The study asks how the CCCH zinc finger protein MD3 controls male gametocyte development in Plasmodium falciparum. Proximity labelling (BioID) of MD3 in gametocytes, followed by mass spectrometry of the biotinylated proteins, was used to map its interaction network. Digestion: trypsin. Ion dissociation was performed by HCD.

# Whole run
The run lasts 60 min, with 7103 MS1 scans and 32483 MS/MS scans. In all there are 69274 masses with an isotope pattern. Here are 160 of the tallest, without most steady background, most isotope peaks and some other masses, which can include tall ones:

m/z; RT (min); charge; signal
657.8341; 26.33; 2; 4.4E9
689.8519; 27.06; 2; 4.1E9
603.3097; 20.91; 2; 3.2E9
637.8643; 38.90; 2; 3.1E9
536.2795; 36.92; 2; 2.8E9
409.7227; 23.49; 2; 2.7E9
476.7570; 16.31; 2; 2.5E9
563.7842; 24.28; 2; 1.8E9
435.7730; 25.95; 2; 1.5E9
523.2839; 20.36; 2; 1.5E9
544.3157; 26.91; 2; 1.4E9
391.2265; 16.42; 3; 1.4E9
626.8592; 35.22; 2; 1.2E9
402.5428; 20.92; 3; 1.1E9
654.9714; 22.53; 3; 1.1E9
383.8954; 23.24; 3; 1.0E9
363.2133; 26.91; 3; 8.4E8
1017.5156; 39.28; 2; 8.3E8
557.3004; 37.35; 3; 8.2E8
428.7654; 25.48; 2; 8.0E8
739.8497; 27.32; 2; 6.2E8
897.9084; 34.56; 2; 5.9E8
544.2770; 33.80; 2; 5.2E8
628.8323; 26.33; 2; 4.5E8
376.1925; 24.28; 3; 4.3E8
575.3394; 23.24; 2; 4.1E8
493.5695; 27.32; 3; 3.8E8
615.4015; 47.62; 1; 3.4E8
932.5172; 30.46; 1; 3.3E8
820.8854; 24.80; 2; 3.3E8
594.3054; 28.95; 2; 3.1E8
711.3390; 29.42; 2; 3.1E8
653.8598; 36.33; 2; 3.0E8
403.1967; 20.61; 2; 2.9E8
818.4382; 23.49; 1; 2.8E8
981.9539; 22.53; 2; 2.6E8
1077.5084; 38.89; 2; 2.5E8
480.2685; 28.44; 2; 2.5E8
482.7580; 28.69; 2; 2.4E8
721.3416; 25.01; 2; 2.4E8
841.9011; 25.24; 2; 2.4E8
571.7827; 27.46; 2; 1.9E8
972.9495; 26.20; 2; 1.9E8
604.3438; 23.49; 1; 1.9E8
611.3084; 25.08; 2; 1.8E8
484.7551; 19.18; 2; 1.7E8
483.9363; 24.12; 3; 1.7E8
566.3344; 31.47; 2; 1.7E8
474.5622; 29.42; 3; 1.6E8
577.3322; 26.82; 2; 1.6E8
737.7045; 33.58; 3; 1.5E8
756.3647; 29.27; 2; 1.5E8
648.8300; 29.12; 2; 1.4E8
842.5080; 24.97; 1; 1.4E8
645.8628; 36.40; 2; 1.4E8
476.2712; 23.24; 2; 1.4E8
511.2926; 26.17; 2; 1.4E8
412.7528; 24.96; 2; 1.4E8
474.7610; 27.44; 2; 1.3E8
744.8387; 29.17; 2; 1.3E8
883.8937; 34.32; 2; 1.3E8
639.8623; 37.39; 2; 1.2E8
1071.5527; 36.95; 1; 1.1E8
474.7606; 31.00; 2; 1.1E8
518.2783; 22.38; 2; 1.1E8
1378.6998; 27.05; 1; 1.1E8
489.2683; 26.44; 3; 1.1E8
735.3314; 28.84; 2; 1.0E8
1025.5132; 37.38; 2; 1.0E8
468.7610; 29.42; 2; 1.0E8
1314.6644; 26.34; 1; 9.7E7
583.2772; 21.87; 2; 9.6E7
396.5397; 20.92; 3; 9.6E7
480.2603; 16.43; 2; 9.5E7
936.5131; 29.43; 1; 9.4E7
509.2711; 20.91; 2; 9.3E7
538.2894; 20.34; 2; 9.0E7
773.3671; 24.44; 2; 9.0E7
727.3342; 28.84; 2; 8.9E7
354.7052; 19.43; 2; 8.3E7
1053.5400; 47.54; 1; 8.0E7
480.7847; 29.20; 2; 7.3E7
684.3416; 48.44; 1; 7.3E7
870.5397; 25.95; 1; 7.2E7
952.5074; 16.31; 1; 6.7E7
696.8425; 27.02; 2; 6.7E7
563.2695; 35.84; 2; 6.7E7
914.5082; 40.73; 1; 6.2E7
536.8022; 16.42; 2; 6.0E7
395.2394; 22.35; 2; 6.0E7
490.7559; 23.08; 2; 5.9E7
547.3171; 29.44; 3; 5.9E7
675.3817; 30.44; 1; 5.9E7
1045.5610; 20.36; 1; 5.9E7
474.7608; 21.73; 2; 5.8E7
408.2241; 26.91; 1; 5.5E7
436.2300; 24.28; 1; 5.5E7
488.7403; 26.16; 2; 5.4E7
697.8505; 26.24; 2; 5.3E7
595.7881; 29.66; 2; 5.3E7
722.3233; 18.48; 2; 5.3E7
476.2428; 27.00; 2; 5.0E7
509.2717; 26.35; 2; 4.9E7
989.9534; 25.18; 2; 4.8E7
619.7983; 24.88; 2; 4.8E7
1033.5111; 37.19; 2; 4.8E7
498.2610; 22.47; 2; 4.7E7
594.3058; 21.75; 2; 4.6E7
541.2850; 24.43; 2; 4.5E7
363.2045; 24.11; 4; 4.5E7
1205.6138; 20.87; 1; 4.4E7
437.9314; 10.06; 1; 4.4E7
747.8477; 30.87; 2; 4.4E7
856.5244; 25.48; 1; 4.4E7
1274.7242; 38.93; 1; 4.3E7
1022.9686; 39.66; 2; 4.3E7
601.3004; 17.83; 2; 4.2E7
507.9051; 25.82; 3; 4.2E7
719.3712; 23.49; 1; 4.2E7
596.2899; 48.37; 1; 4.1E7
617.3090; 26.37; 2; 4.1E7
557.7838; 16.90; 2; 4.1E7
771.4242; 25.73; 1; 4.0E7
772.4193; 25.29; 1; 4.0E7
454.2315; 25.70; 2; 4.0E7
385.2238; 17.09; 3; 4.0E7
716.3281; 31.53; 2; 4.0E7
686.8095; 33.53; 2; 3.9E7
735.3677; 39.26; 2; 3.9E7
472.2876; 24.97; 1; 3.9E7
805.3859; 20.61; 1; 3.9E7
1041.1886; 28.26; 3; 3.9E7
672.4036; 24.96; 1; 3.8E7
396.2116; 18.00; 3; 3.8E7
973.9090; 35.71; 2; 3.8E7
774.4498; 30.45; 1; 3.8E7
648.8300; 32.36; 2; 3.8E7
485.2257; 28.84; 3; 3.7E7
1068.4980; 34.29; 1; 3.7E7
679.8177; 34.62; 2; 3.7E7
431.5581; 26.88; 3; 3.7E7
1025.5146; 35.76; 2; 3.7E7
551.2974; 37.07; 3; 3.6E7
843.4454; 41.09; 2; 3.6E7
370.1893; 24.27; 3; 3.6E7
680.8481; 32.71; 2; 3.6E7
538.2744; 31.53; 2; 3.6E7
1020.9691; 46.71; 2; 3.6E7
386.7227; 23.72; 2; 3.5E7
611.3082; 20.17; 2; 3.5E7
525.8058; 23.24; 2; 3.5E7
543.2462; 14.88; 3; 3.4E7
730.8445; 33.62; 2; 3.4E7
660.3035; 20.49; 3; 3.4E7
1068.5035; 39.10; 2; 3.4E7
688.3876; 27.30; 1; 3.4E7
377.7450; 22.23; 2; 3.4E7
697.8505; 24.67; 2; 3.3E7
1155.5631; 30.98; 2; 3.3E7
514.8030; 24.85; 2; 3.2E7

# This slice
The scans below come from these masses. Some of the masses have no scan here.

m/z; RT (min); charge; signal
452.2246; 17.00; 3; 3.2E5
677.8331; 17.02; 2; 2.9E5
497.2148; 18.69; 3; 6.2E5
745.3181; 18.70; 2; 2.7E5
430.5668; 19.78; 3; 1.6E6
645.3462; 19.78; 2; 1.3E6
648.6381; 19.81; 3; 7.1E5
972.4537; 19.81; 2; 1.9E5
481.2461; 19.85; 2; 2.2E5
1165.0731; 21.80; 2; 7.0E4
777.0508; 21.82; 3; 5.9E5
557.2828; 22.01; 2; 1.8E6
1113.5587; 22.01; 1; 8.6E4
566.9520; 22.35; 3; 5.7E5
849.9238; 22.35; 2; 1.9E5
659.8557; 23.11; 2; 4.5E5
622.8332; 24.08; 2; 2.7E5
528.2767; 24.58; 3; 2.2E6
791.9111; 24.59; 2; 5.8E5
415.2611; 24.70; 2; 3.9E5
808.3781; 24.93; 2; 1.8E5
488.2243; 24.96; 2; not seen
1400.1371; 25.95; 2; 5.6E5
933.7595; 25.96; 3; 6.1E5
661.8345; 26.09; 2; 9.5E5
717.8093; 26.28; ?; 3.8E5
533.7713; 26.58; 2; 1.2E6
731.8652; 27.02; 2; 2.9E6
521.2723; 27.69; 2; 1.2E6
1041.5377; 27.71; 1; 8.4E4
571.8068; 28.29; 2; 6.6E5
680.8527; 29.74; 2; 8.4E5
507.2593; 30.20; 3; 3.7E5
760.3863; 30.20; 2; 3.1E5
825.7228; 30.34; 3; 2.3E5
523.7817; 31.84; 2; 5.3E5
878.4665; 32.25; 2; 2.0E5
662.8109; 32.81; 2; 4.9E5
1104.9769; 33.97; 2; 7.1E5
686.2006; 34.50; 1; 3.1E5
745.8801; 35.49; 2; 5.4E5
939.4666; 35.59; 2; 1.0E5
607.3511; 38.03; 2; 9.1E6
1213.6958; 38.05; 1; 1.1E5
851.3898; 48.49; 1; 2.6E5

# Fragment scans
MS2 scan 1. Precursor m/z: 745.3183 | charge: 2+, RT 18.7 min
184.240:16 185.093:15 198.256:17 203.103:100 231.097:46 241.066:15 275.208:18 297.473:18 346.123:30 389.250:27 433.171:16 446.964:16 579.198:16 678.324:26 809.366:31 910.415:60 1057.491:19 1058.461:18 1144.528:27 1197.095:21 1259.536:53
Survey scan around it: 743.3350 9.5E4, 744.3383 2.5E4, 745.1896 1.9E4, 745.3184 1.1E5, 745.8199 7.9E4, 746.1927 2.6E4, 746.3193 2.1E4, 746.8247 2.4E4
Peptide call: TEDSFTMC[+57.0215]ENKK - 0.99
Fragment assignments: {"a2": 203.103, "b2": 231.097, "y2": 275.208, "b3": 346.123, "y3": 389.250, "y5": 678.324, "y6": 809.366, "y7": 910.415, "y8": 1057.491, "y9": 1144.528, "y10": 1259.536}

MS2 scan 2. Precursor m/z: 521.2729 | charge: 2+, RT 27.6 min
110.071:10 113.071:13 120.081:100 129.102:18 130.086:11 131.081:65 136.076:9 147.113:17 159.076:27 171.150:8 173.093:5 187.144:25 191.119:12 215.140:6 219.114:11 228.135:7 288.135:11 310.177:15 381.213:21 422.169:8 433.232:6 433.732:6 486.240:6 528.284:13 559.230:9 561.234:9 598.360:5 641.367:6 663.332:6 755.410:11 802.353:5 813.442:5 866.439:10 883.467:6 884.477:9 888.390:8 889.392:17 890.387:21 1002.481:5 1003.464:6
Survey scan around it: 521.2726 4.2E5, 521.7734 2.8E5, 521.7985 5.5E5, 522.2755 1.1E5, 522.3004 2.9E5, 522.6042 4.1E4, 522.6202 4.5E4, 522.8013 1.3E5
Peptide call: SAQNLFAYK - 0.99
Fragment assignments: {"imm. F": 120.081, "y1-H2O": 129.102, "y1-NH3": 130.086, "a2": 131.081, "imm. Y": 136.076, "y1": 147.113, "b2": 159.076, "internal FA-CO": 191.119, "internal FA": 219.114, "internal NL": 228.135, "y2": 310.177, "y3": 381.213, "y4": 528.284, "y5": 641.367, "y6": 755.410, "y7-NH3": 866.439, "y7": 883.467}

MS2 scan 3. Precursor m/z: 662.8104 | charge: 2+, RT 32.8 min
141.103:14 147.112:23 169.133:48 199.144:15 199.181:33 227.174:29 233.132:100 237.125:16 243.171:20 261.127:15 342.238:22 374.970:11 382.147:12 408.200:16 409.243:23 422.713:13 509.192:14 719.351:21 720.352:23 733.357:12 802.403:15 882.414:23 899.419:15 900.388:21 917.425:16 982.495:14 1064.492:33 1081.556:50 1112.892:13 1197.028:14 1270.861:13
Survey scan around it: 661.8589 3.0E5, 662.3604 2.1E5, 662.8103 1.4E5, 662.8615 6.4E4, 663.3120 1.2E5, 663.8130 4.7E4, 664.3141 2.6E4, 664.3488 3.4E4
Peptide call: M[+15.9949]LFDTYEYVK - 0.99
Fragment assignments: {"y1": 147.112, "a2": 233.132, "b2": 261.127, "b3": 408.200, "y3": 409.243, "y6": 802.403, "y7-H2O": 899.419, "y7-NH3": 900.388, "y7": 917.425, "y8": 1064.492}

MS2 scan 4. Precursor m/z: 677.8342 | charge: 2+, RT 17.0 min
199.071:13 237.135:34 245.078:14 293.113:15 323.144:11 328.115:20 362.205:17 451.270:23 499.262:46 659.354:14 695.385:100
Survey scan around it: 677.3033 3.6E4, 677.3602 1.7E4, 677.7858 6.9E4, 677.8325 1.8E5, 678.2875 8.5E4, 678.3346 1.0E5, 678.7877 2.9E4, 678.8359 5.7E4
Peptide call: EDTSNIPVHTNK - 0.90
Fragment assignments: {"internal VH": 237.135, "b2": 245.078, "b3-H2O": 328.115, "y3": 362.205, "y4": 499.262, "y6": 695.385}

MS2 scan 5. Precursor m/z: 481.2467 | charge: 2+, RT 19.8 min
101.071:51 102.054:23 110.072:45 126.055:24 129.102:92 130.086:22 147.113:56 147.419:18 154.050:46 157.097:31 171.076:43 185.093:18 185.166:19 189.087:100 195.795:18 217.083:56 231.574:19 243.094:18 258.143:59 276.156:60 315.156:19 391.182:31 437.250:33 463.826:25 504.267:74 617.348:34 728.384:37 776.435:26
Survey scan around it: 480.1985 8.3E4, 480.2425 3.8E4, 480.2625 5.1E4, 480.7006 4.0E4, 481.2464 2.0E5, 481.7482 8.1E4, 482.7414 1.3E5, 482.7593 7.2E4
Peptide call: SEQILDEK - 0.99
Fragment assignments: {"imm. Q": 101.071, "imm. E": 102.054, "y1-H2O": 129.102, "y1-NH3": 130.086, "y1": 147.113, "a2": 189.087, "b2": 217.083, "y2-H2O": 258.143, "y2": 276.156, "y3": 391.182, "y4": 504.267, "y5": 617.348, "y6-NH3": 728.384}

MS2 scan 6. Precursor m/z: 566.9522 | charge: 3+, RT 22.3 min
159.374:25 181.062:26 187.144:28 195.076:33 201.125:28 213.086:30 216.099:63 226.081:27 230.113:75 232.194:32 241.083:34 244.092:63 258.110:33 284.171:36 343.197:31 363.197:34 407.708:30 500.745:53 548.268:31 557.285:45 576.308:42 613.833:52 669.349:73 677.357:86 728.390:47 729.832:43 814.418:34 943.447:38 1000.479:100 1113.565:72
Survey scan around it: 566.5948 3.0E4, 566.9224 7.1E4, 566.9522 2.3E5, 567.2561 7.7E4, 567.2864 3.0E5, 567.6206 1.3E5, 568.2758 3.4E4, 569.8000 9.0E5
Peptide call: NETQLLGEHTNVSTR - 0.99
Fragment assignments: {"a2": 216.099, "b2-H2O": 226.081, "internal TQ": 230.113, "b2": 244.092, "internal TQL": 343.197, "y3": 363.197, "y7++": 407.708, "y9++": 500.745, "y10++": 557.285, "y5": 576.308, "y11++": 613.833, "y12-NH3++": 669.349, "y6": 677.357, "y13++": 728.390, "y7": 814.418, "y8": 943.447, "y9": 1000.479, "y10": 1113.565}

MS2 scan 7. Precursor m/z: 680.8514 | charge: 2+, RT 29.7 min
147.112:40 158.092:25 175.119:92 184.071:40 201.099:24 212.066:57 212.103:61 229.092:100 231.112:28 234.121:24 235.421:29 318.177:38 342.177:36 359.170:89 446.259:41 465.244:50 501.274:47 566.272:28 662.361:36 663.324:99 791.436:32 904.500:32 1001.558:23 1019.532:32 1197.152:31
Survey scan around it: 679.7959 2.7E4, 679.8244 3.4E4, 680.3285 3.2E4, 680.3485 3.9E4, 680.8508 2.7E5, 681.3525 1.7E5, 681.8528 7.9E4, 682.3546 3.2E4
Peptide call: NNINNVNLFGNK - 0.95
Fragment assignments: {"y1": 147.112, "a2": 201.099, "b2-NH3": 212.066, "b2": 229.092, "y3": 318.177, "b3": 342.177, "y4": 465.244, "y7": 791.436, "y9": 1019.532}

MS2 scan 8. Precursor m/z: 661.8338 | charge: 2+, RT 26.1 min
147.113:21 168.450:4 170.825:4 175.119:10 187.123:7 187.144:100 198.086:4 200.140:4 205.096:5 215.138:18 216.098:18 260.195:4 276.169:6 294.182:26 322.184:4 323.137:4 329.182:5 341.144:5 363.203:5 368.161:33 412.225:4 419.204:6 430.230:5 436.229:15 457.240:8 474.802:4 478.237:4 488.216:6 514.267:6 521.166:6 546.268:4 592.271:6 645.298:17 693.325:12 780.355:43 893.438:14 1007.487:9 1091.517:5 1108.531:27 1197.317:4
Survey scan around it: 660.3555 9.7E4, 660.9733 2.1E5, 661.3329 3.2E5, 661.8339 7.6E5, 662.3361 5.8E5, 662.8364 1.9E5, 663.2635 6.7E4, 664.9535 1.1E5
Peptide call: TITNISTNDCIK - 0.99
Fragment assignments: {"y1": 147.113, "a2": 187.144, "internal TN-H2O": 198.086, "b2": 215.138, "internal TN": 216.098, "y2": 260.195, "internal ITN": 329.182, "y3": 363.203, "b4-H2O": 412.225, "b4": 430.230, "y4": 478.237, "y5": 592.271, "y6": 693.325, "y7": 780.355, "y8": 893.438, "y9": 1007.487, "y10-NH3": 1091.517, "y10": 1108.531}

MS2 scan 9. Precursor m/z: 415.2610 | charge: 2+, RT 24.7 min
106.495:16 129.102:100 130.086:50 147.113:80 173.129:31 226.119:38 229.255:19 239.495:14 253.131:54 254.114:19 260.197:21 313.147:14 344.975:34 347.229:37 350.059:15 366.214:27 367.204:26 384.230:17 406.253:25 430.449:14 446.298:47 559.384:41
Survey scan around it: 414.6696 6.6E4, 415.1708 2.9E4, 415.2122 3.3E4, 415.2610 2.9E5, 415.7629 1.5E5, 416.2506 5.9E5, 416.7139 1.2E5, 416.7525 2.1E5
Peptide call: unidentified

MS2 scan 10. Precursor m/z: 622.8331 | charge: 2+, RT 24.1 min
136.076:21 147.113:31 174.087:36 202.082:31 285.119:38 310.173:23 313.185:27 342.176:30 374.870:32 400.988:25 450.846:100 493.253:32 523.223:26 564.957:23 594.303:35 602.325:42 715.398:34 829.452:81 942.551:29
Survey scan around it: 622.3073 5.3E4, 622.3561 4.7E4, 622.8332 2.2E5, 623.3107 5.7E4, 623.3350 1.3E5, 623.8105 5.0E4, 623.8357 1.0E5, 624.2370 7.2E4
Peptide call: NSTININNINK - 0.99
Fragment assignments: {"y1": 147.113, "a2": 174.087, "b2": 202.082, "b3-H2O": 285.119, "internal NIN": 342.176, "y5": 602.325, "y7": 829.452}

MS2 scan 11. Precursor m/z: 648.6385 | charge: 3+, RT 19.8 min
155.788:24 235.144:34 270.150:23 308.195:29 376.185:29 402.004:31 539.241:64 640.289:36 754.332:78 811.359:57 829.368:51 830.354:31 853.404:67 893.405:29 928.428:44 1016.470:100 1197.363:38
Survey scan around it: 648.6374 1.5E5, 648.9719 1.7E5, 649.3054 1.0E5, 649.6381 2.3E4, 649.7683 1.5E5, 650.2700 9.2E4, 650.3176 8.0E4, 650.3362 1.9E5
Peptide call: EGKPSENSVYVNTYNDK - 0.90
Fragment assignments: {"y3": 376.185, "y4": 539.241, "y5": 640.289, "y6": 754.332, "b8-H2O": 811.359, "b8": 829.368, "y7": 853.404, "b9": 928.428, "y8": 1016.470}

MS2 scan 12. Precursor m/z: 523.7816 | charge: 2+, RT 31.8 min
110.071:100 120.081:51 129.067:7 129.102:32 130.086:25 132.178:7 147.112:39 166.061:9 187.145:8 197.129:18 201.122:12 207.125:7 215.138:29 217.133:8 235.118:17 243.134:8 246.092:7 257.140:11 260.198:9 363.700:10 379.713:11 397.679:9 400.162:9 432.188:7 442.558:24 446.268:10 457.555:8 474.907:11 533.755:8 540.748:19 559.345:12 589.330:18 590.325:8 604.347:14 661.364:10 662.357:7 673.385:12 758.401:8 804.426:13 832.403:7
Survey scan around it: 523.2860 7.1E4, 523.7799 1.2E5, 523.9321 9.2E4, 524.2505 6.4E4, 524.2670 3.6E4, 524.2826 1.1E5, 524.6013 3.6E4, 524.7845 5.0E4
Peptide call: EIMNIGELK - 0.99
Fragment assignments: {"y1-H2O": 129.102, "y1-NH3": 130.086, "y1": 147.112, "a2": 215.138, "b2": 243.134, "y2": 260.198, "y4": 446.268, "y5": 559.345, "y6": 673.385, "y7": 804.426}

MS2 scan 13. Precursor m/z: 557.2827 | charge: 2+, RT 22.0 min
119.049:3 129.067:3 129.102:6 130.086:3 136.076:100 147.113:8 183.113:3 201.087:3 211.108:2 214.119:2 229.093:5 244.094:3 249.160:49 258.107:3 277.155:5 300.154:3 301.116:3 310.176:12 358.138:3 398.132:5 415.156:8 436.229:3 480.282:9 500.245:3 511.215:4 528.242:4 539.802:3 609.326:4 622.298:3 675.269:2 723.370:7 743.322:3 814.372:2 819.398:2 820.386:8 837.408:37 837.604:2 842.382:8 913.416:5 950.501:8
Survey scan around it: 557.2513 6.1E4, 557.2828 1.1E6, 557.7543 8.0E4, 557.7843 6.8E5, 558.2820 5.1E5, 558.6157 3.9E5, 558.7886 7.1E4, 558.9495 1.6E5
Peptide call: YINNEGLYK - 0.99
Fragment assignments: {"y1-H2O": 129.102, "y1-NH3": 130.086, "imm. Y": 136.076, "y1": 147.113, "internal NN": 229.093, "internal NE": 244.094, "a2": 249.160, "b2": 277.155, "internal EGL": 300.154, "internal NEG": 301.116, "y2": 310.176, "internal NNE": 358.138, "internal NNEG": 415.156, "y4": 480.282, "y5": 609.326, "y6": 723.370, "y7-H2O": 819.398, "y7-NH3": 820.386, "y7": 837.408, "y8": 950.501}

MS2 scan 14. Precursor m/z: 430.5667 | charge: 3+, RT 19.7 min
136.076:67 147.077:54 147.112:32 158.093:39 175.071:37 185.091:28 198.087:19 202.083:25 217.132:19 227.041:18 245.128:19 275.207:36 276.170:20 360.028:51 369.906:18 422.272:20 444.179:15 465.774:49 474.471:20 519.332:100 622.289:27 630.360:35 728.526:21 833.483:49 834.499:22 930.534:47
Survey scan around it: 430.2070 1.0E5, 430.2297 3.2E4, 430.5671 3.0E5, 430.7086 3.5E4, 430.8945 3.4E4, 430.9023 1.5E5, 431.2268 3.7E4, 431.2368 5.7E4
Peptide call: SSNAPSVQPFKK - 0.99
Fragment assignments: {"a2": 147.077, "y1": 147.112, "b2": 175.071, "internal PS": 185.091, "internal SN": 202.083, "internal PF-CO": 217.132, "internal PF": 245.128, "y2": 275.207, "internal FK": 276.170, "y3": 422.272, "y8++": 465.774, "y4": 519.332, "y5-NH3": 630.360, "y7": 833.483, "y8": 930.534}

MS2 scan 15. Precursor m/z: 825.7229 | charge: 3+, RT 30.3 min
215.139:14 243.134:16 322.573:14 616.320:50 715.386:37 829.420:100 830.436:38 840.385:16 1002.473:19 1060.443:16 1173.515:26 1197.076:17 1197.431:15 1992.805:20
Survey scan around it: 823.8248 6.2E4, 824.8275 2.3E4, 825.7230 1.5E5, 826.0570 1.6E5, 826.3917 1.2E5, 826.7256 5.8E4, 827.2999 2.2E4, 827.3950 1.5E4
Peptide call: IETYNHMINGMNDINVNNNVR - 0.90
Fragment assignments: {"a2": 215.139, "b2": 243.134, "y5": 616.320, "y6": 715.386, "y7": 829.420, "b8": 1002.473}

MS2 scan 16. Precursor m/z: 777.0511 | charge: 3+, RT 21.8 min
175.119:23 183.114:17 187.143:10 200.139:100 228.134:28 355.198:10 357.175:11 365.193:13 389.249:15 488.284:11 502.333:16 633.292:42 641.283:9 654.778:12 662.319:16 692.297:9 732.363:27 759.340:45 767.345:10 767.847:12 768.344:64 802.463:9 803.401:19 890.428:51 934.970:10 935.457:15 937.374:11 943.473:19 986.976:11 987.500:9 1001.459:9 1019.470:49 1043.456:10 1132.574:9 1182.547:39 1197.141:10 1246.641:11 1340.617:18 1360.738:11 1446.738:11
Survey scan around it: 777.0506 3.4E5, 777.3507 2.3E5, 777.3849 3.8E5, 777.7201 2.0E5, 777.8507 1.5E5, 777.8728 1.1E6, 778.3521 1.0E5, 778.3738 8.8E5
Peptide call: NIESPNNNSLNNSESNVINKK - 0.90
Fragment assignments: {"a2": 200.139, "b2": 228.134, "b3": 357.175, "y3": 389.249, "y4": 502.333, "y7": 802.463, "y17-NH3++": 934.970, "y17++": 943.473, "y18++": 986.976, "y10": 1132.574, "y11": 1246.641, "y13": 1446.738}

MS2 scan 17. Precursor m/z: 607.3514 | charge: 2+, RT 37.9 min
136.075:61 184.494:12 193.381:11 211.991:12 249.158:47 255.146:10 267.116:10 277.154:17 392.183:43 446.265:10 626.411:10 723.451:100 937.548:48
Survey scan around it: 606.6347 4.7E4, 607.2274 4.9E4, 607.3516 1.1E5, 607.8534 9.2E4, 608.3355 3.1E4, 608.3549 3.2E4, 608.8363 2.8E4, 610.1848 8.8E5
Peptide call: YIDVPILQPR - 0.90
Fragment assignments: {"imm. Y": 136.075, "a2": 249.158, "y2-NH3": 255.146, "b2": 277.154, "b3": 392.183, "y6": 723.451, "y8": 937.548}

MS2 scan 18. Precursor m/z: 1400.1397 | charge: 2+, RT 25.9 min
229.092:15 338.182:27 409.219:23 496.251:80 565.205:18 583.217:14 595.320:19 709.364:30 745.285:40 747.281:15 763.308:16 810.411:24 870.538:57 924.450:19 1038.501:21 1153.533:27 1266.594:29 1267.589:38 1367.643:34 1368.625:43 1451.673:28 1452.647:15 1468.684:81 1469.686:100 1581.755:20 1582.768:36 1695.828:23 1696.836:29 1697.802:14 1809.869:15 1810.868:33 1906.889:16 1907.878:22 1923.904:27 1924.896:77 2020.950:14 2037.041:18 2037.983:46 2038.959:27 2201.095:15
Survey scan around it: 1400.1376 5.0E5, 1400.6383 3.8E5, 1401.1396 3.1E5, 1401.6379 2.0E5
Peptide call: EQNNNYLNNNITTNNNNTNVSAYR - 0.99
Fragment assignments: {"internal NN": 229.092, "y2": 338.182, "y3": 409.219, "y4": 496.251, "b5-NH3": 583.217, "y5": 595.320, "y6": 709.364, "b6-H2O": 745.285, "b6": 763.308, "y7": 810.411, "y8": 924.450, "y9": 1038.501, "y11": 1266.594, "y11 iso1": 1267.589, "y12": 1367.643, "y13-NH3": 1451.673, "y13": 1468.684, "y13 iso1": 1469.686, "y14": 1581.755, "y14 iso1": 1582.768, "y15": 1695.828, "y15 iso1": 1696.836, "y16": 1809.869, "y17-NH3": 1906.889, "y17-NH3 iso1": 1907.878, "y17": 1923.904}

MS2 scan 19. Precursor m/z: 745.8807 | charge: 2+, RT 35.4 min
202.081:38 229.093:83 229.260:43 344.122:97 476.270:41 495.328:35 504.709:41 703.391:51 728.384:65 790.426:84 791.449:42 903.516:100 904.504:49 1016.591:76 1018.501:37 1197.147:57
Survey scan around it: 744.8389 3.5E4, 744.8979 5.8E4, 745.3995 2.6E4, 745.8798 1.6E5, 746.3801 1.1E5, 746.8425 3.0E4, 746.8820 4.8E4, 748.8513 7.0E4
Peptide call: NNDMLISNISEIK - 0.99
Fragment assignments: {"internal SN": 202.081, "b2": 229.093, "b3": 344.122, "y4": 476.270, "y6": 703.391, "y7": 790.426, "y8": 903.516, "y9": 1016.591}

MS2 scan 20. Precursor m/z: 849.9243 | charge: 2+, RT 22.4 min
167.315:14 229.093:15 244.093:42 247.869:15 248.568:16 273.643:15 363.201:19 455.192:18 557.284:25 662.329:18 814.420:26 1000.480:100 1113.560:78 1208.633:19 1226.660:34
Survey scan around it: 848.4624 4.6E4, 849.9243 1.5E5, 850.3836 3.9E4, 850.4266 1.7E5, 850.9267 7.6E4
Same neutral mass as scan 6, in a different charge state and at about the same time. Recurring here: that scan's b2, y3, y7, y9, y10 and y10++.
Peptide call: NETQLLGEHTNVSTR - 0.90
Fragment assignments: {"b2": 244.093, "y3": 363.201, "b4-H2O": 455.192, "y10++": 557.284, "y7": 814.420, "y9": 1000.480, "y10": 1113.560, "y11-H2O": 1208.633, "y11": 1226.660}

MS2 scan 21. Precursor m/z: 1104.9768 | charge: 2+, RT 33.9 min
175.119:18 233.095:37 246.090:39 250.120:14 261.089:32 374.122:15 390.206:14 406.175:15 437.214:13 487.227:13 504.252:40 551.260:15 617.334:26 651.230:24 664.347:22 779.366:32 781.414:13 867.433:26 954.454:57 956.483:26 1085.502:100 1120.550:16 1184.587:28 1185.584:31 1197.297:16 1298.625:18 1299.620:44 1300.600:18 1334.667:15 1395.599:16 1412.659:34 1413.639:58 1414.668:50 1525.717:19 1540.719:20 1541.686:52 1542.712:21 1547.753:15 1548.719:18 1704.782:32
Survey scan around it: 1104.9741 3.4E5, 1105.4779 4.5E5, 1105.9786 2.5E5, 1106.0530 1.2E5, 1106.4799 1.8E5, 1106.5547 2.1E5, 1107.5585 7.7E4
Peptide call: EMMNYQNNVMSSYLNNTR - 0.99
Fragment assignments: {"y1": 175.119, "a2": 233.095, "internal MN": 246.090, "b2": 261.089, "b3-H2O": 374.122, "y3": 390.206, "internal NYQ": 406.175, "y4-NH3": 487.227, "y4": 504.252, "y5": 617.334, "b5-H2O": 651.230, "y7": 867.433, "y8": 954.454, "y9": 1085.502, "y10": 1184.587, "y10 iso1": 1185.584, "y11": 1298.625, "y12": 1412.659, "y13": 1540.719}

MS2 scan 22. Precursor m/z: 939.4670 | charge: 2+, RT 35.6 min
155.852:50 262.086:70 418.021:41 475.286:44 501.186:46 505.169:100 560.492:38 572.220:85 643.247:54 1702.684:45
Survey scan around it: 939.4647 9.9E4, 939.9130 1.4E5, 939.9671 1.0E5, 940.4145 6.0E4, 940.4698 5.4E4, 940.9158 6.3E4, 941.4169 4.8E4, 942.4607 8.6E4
Peptide call: M[+15.9949]NNEIVNSTIDGVLNTK - 0.60
Fragment assignments: {"b2": 262.086, "y4": 475.286, "b4": 505.169}

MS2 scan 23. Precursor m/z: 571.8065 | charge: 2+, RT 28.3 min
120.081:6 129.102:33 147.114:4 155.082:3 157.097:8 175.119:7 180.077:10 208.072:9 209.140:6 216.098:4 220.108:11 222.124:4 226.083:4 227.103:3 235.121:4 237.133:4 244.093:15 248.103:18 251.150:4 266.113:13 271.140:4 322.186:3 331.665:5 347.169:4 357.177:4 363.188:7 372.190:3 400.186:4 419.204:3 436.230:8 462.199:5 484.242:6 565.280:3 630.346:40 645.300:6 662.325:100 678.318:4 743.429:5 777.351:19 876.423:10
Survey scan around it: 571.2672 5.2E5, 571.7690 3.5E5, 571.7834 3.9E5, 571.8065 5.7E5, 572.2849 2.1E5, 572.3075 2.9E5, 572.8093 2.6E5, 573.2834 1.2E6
Peptide call: GVNEIPGLTDK - 0.99
Fragment assignments: {"a2": 129.102, "y1": 147.114, "b2": 157.097, "b3": 271.140, "internal NEI": 357.177, "y3": 363.188, "a4": 372.190, "b4": 400.186, "internal PGLTD": 484.242, "y6": 630.346, "y7": 743.429}

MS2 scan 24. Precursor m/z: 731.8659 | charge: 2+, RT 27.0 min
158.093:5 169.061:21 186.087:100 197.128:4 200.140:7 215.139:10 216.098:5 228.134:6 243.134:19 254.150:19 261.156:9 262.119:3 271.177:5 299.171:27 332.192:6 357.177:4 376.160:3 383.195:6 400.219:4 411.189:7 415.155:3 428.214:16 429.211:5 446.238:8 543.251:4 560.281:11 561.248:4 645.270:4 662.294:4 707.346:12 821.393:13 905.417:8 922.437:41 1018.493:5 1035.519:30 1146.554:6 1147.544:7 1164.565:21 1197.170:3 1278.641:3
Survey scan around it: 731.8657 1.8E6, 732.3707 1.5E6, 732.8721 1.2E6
Peptide call: ANIEITNFNNANK - 0.99
Fragment assignments: {"a2": 158.093, "b2-NH3": 169.061, "b2": 186.087, "internal IT-H2O": 197.128, "internal NI-CO": 200.140, "internal IT": 215.139, "internal TN": 216.098, "internal NI": 228.134, "internal IE": 243.134, "y2": 261.156, "internal NF": 262.119, "a3": 271.177, "b3": 299.171, "y3": 332.192, "internal NIE": 357.177, "internal NFN": 376.160, "a4": 400.219, "b4-NH3": 411.189, "b4": 428.214, "y4-NH3": 429.211, "y4": 446.238, "y5-NH3": 543.251, "y5": 560.281, "y6": 707.346, "y7": 821.393, "y8-NH3": 905.417, "y8": 922.437, "y9-NH3": 1018.493, "y9": 1035.519, "y10-H2O": 1146.554, "y10-NH3": 1147.544, "y10": 1164.565}

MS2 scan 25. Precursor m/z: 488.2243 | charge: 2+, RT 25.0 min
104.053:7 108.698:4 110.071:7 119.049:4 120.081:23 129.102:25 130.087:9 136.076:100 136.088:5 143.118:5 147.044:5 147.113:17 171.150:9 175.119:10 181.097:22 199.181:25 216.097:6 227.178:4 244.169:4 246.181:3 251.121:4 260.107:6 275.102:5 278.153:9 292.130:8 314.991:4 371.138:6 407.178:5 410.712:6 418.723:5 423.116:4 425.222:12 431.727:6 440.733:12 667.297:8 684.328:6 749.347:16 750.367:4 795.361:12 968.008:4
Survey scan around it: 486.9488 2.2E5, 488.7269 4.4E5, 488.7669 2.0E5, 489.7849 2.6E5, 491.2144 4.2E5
Peptide call: YQQMFMK - 0.95
Fragment assignments: {"imm. M": 104.053, "imm. F": 120.081, "y1-H2O": 129.102, "y1-NH3": 130.087, "imm. Y": 136.076, "y1": 147.113, "internal QM": 260.107, "b2-NH3": 275.102, "y2": 278.153, "b2": 292.130, "internal QMF": 407.178, "y3": 425.222, "y5-NH3": 667.297, "y5": 684.328, "y6-NH3": 795.361}

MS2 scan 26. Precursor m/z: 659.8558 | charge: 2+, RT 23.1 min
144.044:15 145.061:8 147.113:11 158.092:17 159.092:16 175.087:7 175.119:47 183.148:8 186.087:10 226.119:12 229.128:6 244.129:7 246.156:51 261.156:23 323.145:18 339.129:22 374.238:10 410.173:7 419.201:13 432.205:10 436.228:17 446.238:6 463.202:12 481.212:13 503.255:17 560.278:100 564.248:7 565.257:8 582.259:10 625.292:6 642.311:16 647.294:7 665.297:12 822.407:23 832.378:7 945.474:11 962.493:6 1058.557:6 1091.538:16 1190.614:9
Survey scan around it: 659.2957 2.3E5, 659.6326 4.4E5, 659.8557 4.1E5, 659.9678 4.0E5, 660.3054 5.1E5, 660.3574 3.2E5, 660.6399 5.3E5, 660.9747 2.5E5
Peptide call: KVEEMQSIINK - 0.99
Fragment assignments: {"y1": 147.113, "y2-NH3": 244.129, "y2": 261.156, "y3": 374.238, "b7": 832.378, "b8": 945.474, "y8": 962.493, "b9": 1058.557, "y9": 1091.538, "y10": 1190.614}

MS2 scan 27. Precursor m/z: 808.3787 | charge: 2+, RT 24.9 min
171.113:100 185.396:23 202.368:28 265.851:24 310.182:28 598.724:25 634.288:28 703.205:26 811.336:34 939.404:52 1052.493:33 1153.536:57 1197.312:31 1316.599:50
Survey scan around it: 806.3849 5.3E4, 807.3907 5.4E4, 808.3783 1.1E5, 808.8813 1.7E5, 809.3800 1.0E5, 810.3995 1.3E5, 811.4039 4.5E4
Peptide call: AVEYTLQNEEEYK - 0.99
Fragment assignments: {"b2": 171.113, "y7": 939.404, "y8": 1052.493, "y9": 1153.536, "y10": 1316.599}

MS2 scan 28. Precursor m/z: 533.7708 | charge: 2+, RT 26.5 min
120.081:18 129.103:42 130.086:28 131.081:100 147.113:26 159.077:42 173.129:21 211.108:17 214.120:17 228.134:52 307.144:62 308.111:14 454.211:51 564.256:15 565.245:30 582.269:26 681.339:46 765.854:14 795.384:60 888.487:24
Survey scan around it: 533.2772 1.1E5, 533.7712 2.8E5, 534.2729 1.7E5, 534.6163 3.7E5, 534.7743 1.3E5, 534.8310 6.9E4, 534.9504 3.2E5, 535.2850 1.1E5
Peptide call: SALNVQFC[+57.0215]K - 0.99
Fragment assignments: {"imm. F": 120.081, "y1-H2O": 129.103, "y1-NH3": 130.086, "a2": 131.081, "y1": 147.113, "b2": 159.077, "internal NV": 214.120, "internal LN": 228.134, "y2": 307.144, "y3": 454.211, "y4-NH3": 565.245, "y4": 582.269, "y5": 681.339, "y6": 795.384}

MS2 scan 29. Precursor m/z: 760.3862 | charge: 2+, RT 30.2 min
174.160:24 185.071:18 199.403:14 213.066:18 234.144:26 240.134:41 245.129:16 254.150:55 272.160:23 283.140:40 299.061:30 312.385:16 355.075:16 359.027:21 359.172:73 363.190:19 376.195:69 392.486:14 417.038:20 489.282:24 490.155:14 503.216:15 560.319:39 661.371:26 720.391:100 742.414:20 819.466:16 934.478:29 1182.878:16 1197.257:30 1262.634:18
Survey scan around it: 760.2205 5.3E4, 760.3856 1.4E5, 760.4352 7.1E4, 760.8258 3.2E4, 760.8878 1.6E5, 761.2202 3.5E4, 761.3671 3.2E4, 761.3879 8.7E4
Peptide call: EKNDVDVPFIESK - 0.99
Fragment assignments: {"y2": 234.144, "b2-H2O": 240.134, "y3": 363.190, "y6": 720.391, "y7": 819.466, "y8": 934.478, "y11": 1262.634}

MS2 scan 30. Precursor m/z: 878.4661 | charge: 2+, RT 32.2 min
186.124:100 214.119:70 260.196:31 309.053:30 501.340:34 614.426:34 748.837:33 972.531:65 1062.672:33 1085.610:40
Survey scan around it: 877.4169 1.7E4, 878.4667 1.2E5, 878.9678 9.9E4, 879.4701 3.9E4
Peptide call: NVNNTQINEDIQIIK - 0.90
Fragment assignments: {"a2": 186.124, "b2": 214.119, "y2": 260.196, "y4": 501.340, "y5": 614.426, "y8": 972.531, "y9": 1085.610}

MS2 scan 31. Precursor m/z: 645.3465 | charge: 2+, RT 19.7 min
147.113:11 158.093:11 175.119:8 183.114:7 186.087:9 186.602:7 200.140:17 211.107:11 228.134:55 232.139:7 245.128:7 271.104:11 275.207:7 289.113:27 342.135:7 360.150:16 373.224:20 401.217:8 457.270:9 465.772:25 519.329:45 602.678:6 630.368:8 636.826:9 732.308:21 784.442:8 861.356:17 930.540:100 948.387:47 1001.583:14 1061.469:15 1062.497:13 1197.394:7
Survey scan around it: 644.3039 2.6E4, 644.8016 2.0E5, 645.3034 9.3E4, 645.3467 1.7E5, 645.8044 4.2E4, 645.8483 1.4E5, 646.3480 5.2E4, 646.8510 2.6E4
Same neutral mass as scan 14, at another charge and at about the same time. Recurring here: that scan's y1, y2, y4, y8 and y8++.
Peptide call: SSNAPSVQPFKK - 0.90
Fragment assignments: {"y1": 147.113, "internal NA-CO": 158.093, "internal NA": 186.087, "internal VQ-CO": 200.140, "internal VQ": 228.134, "internal PF": 245.128, "b3-H2O": 271.104, "y2": 275.207, "b3": 289.113, "b4-H2O": 342.135, "b4": 360.150, "internal PFK": 373.224, "y8++": 465.772, "y4": 519.329, "y5-NH3": 630.368, "p-NH3++": 636.826, "y8": 930.540, "y9": 1001.583}

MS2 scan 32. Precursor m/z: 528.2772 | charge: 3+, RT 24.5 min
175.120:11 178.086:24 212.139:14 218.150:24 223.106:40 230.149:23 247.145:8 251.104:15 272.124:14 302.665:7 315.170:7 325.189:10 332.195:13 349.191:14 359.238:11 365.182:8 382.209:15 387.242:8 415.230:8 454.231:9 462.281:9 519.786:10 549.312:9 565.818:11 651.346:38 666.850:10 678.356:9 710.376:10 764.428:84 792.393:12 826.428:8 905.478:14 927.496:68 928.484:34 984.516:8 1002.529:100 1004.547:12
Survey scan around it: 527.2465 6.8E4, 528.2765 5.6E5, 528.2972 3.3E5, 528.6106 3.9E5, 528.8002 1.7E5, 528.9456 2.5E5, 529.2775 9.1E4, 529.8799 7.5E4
Peptide call: YSTTKPLNESLMAK - 0.99
Fragment assignments: {"y2": 218.150, "a2": 223.106, "b2": 251.104, "internal PLN": 325.189, "y3": 349.191, "internal PLNE": 454.231, "y4": 462.281, "y5": 549.312, "y10++": 565.818, "y12++": 666.850, "b6": 678.356, "y13++": 710.376, "y7": 792.393, "b8": 905.478, "y9-H2O": 984.516, "y9": 1002.529}

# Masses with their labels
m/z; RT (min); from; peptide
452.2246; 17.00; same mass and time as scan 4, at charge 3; EDTSNIPVHTNK
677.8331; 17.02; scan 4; EDTSNIPVHTNK
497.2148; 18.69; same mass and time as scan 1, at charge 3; TEDSFTMC[+57.0215]ENKK
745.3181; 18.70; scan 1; TEDSFTMC[+57.0215]ENKK
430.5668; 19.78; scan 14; SSNAPSVQPFKK
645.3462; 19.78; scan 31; SSNAPSVQPFKK
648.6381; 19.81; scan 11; EGKPSENSVYVNTYNDK
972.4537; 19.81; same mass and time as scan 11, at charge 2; EGKPSENSVYVNTYNDK
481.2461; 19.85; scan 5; SEQILDEK
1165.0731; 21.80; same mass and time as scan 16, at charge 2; NIESPNNNSLNNSESNVINKK
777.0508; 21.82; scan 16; NIESPNNNSLNNSESNVINKK
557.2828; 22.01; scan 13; YINNEGLYK
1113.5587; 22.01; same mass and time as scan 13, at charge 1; YINNEGLYK
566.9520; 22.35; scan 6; NETQLLGEHTNVSTR
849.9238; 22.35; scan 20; NETQLLGEHTNVSTR
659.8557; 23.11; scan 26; KVEEMQSIINK
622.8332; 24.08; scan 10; NSTININNINK
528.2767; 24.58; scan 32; YSTTKPLNESLMAK
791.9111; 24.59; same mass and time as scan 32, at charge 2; YSTTKPLNESLMAK
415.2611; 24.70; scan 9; unknown
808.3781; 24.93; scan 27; AVEYTLQNEEEYK
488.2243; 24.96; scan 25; YQQMFMK
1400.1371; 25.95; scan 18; EQNNNYLNNNITTNNNNTNVSAYR
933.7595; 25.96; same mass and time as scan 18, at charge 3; EQNNNYLNNNITTNNNNTNVSAYR
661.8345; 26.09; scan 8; TITNISTNDCIK
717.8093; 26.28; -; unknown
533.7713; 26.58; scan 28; SALNVQFC[+57.0215]K
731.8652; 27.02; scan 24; ANIEITNFNNANK
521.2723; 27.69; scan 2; SAQNLFAYK
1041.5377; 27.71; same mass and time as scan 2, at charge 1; SAQNLFAYK
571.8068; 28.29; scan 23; GVNEIPGLTDK
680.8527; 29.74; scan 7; NNINNVNLFGNK
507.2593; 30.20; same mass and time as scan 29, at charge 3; EKNDVDVPFIESK
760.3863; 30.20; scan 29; EKNDVDVPFIESK
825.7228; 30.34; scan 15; IETYNHMINGMNDINVNNNVR
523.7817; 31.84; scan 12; EIMNIGELK
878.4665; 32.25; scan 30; NVNNTQINEDIQIIK
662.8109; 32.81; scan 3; M[+15.9949]LFDTYEYVK
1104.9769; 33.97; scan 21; EMMNYQNNVMSSYLNNTR
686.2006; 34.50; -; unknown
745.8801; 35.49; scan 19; NNDMLISNISEIK
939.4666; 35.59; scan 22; M[+15.9949]NNEIVNSTIDGVLNTK (uncertain)
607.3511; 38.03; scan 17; YIDVPILQPR
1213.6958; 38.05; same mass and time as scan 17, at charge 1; YIDVPILQPR
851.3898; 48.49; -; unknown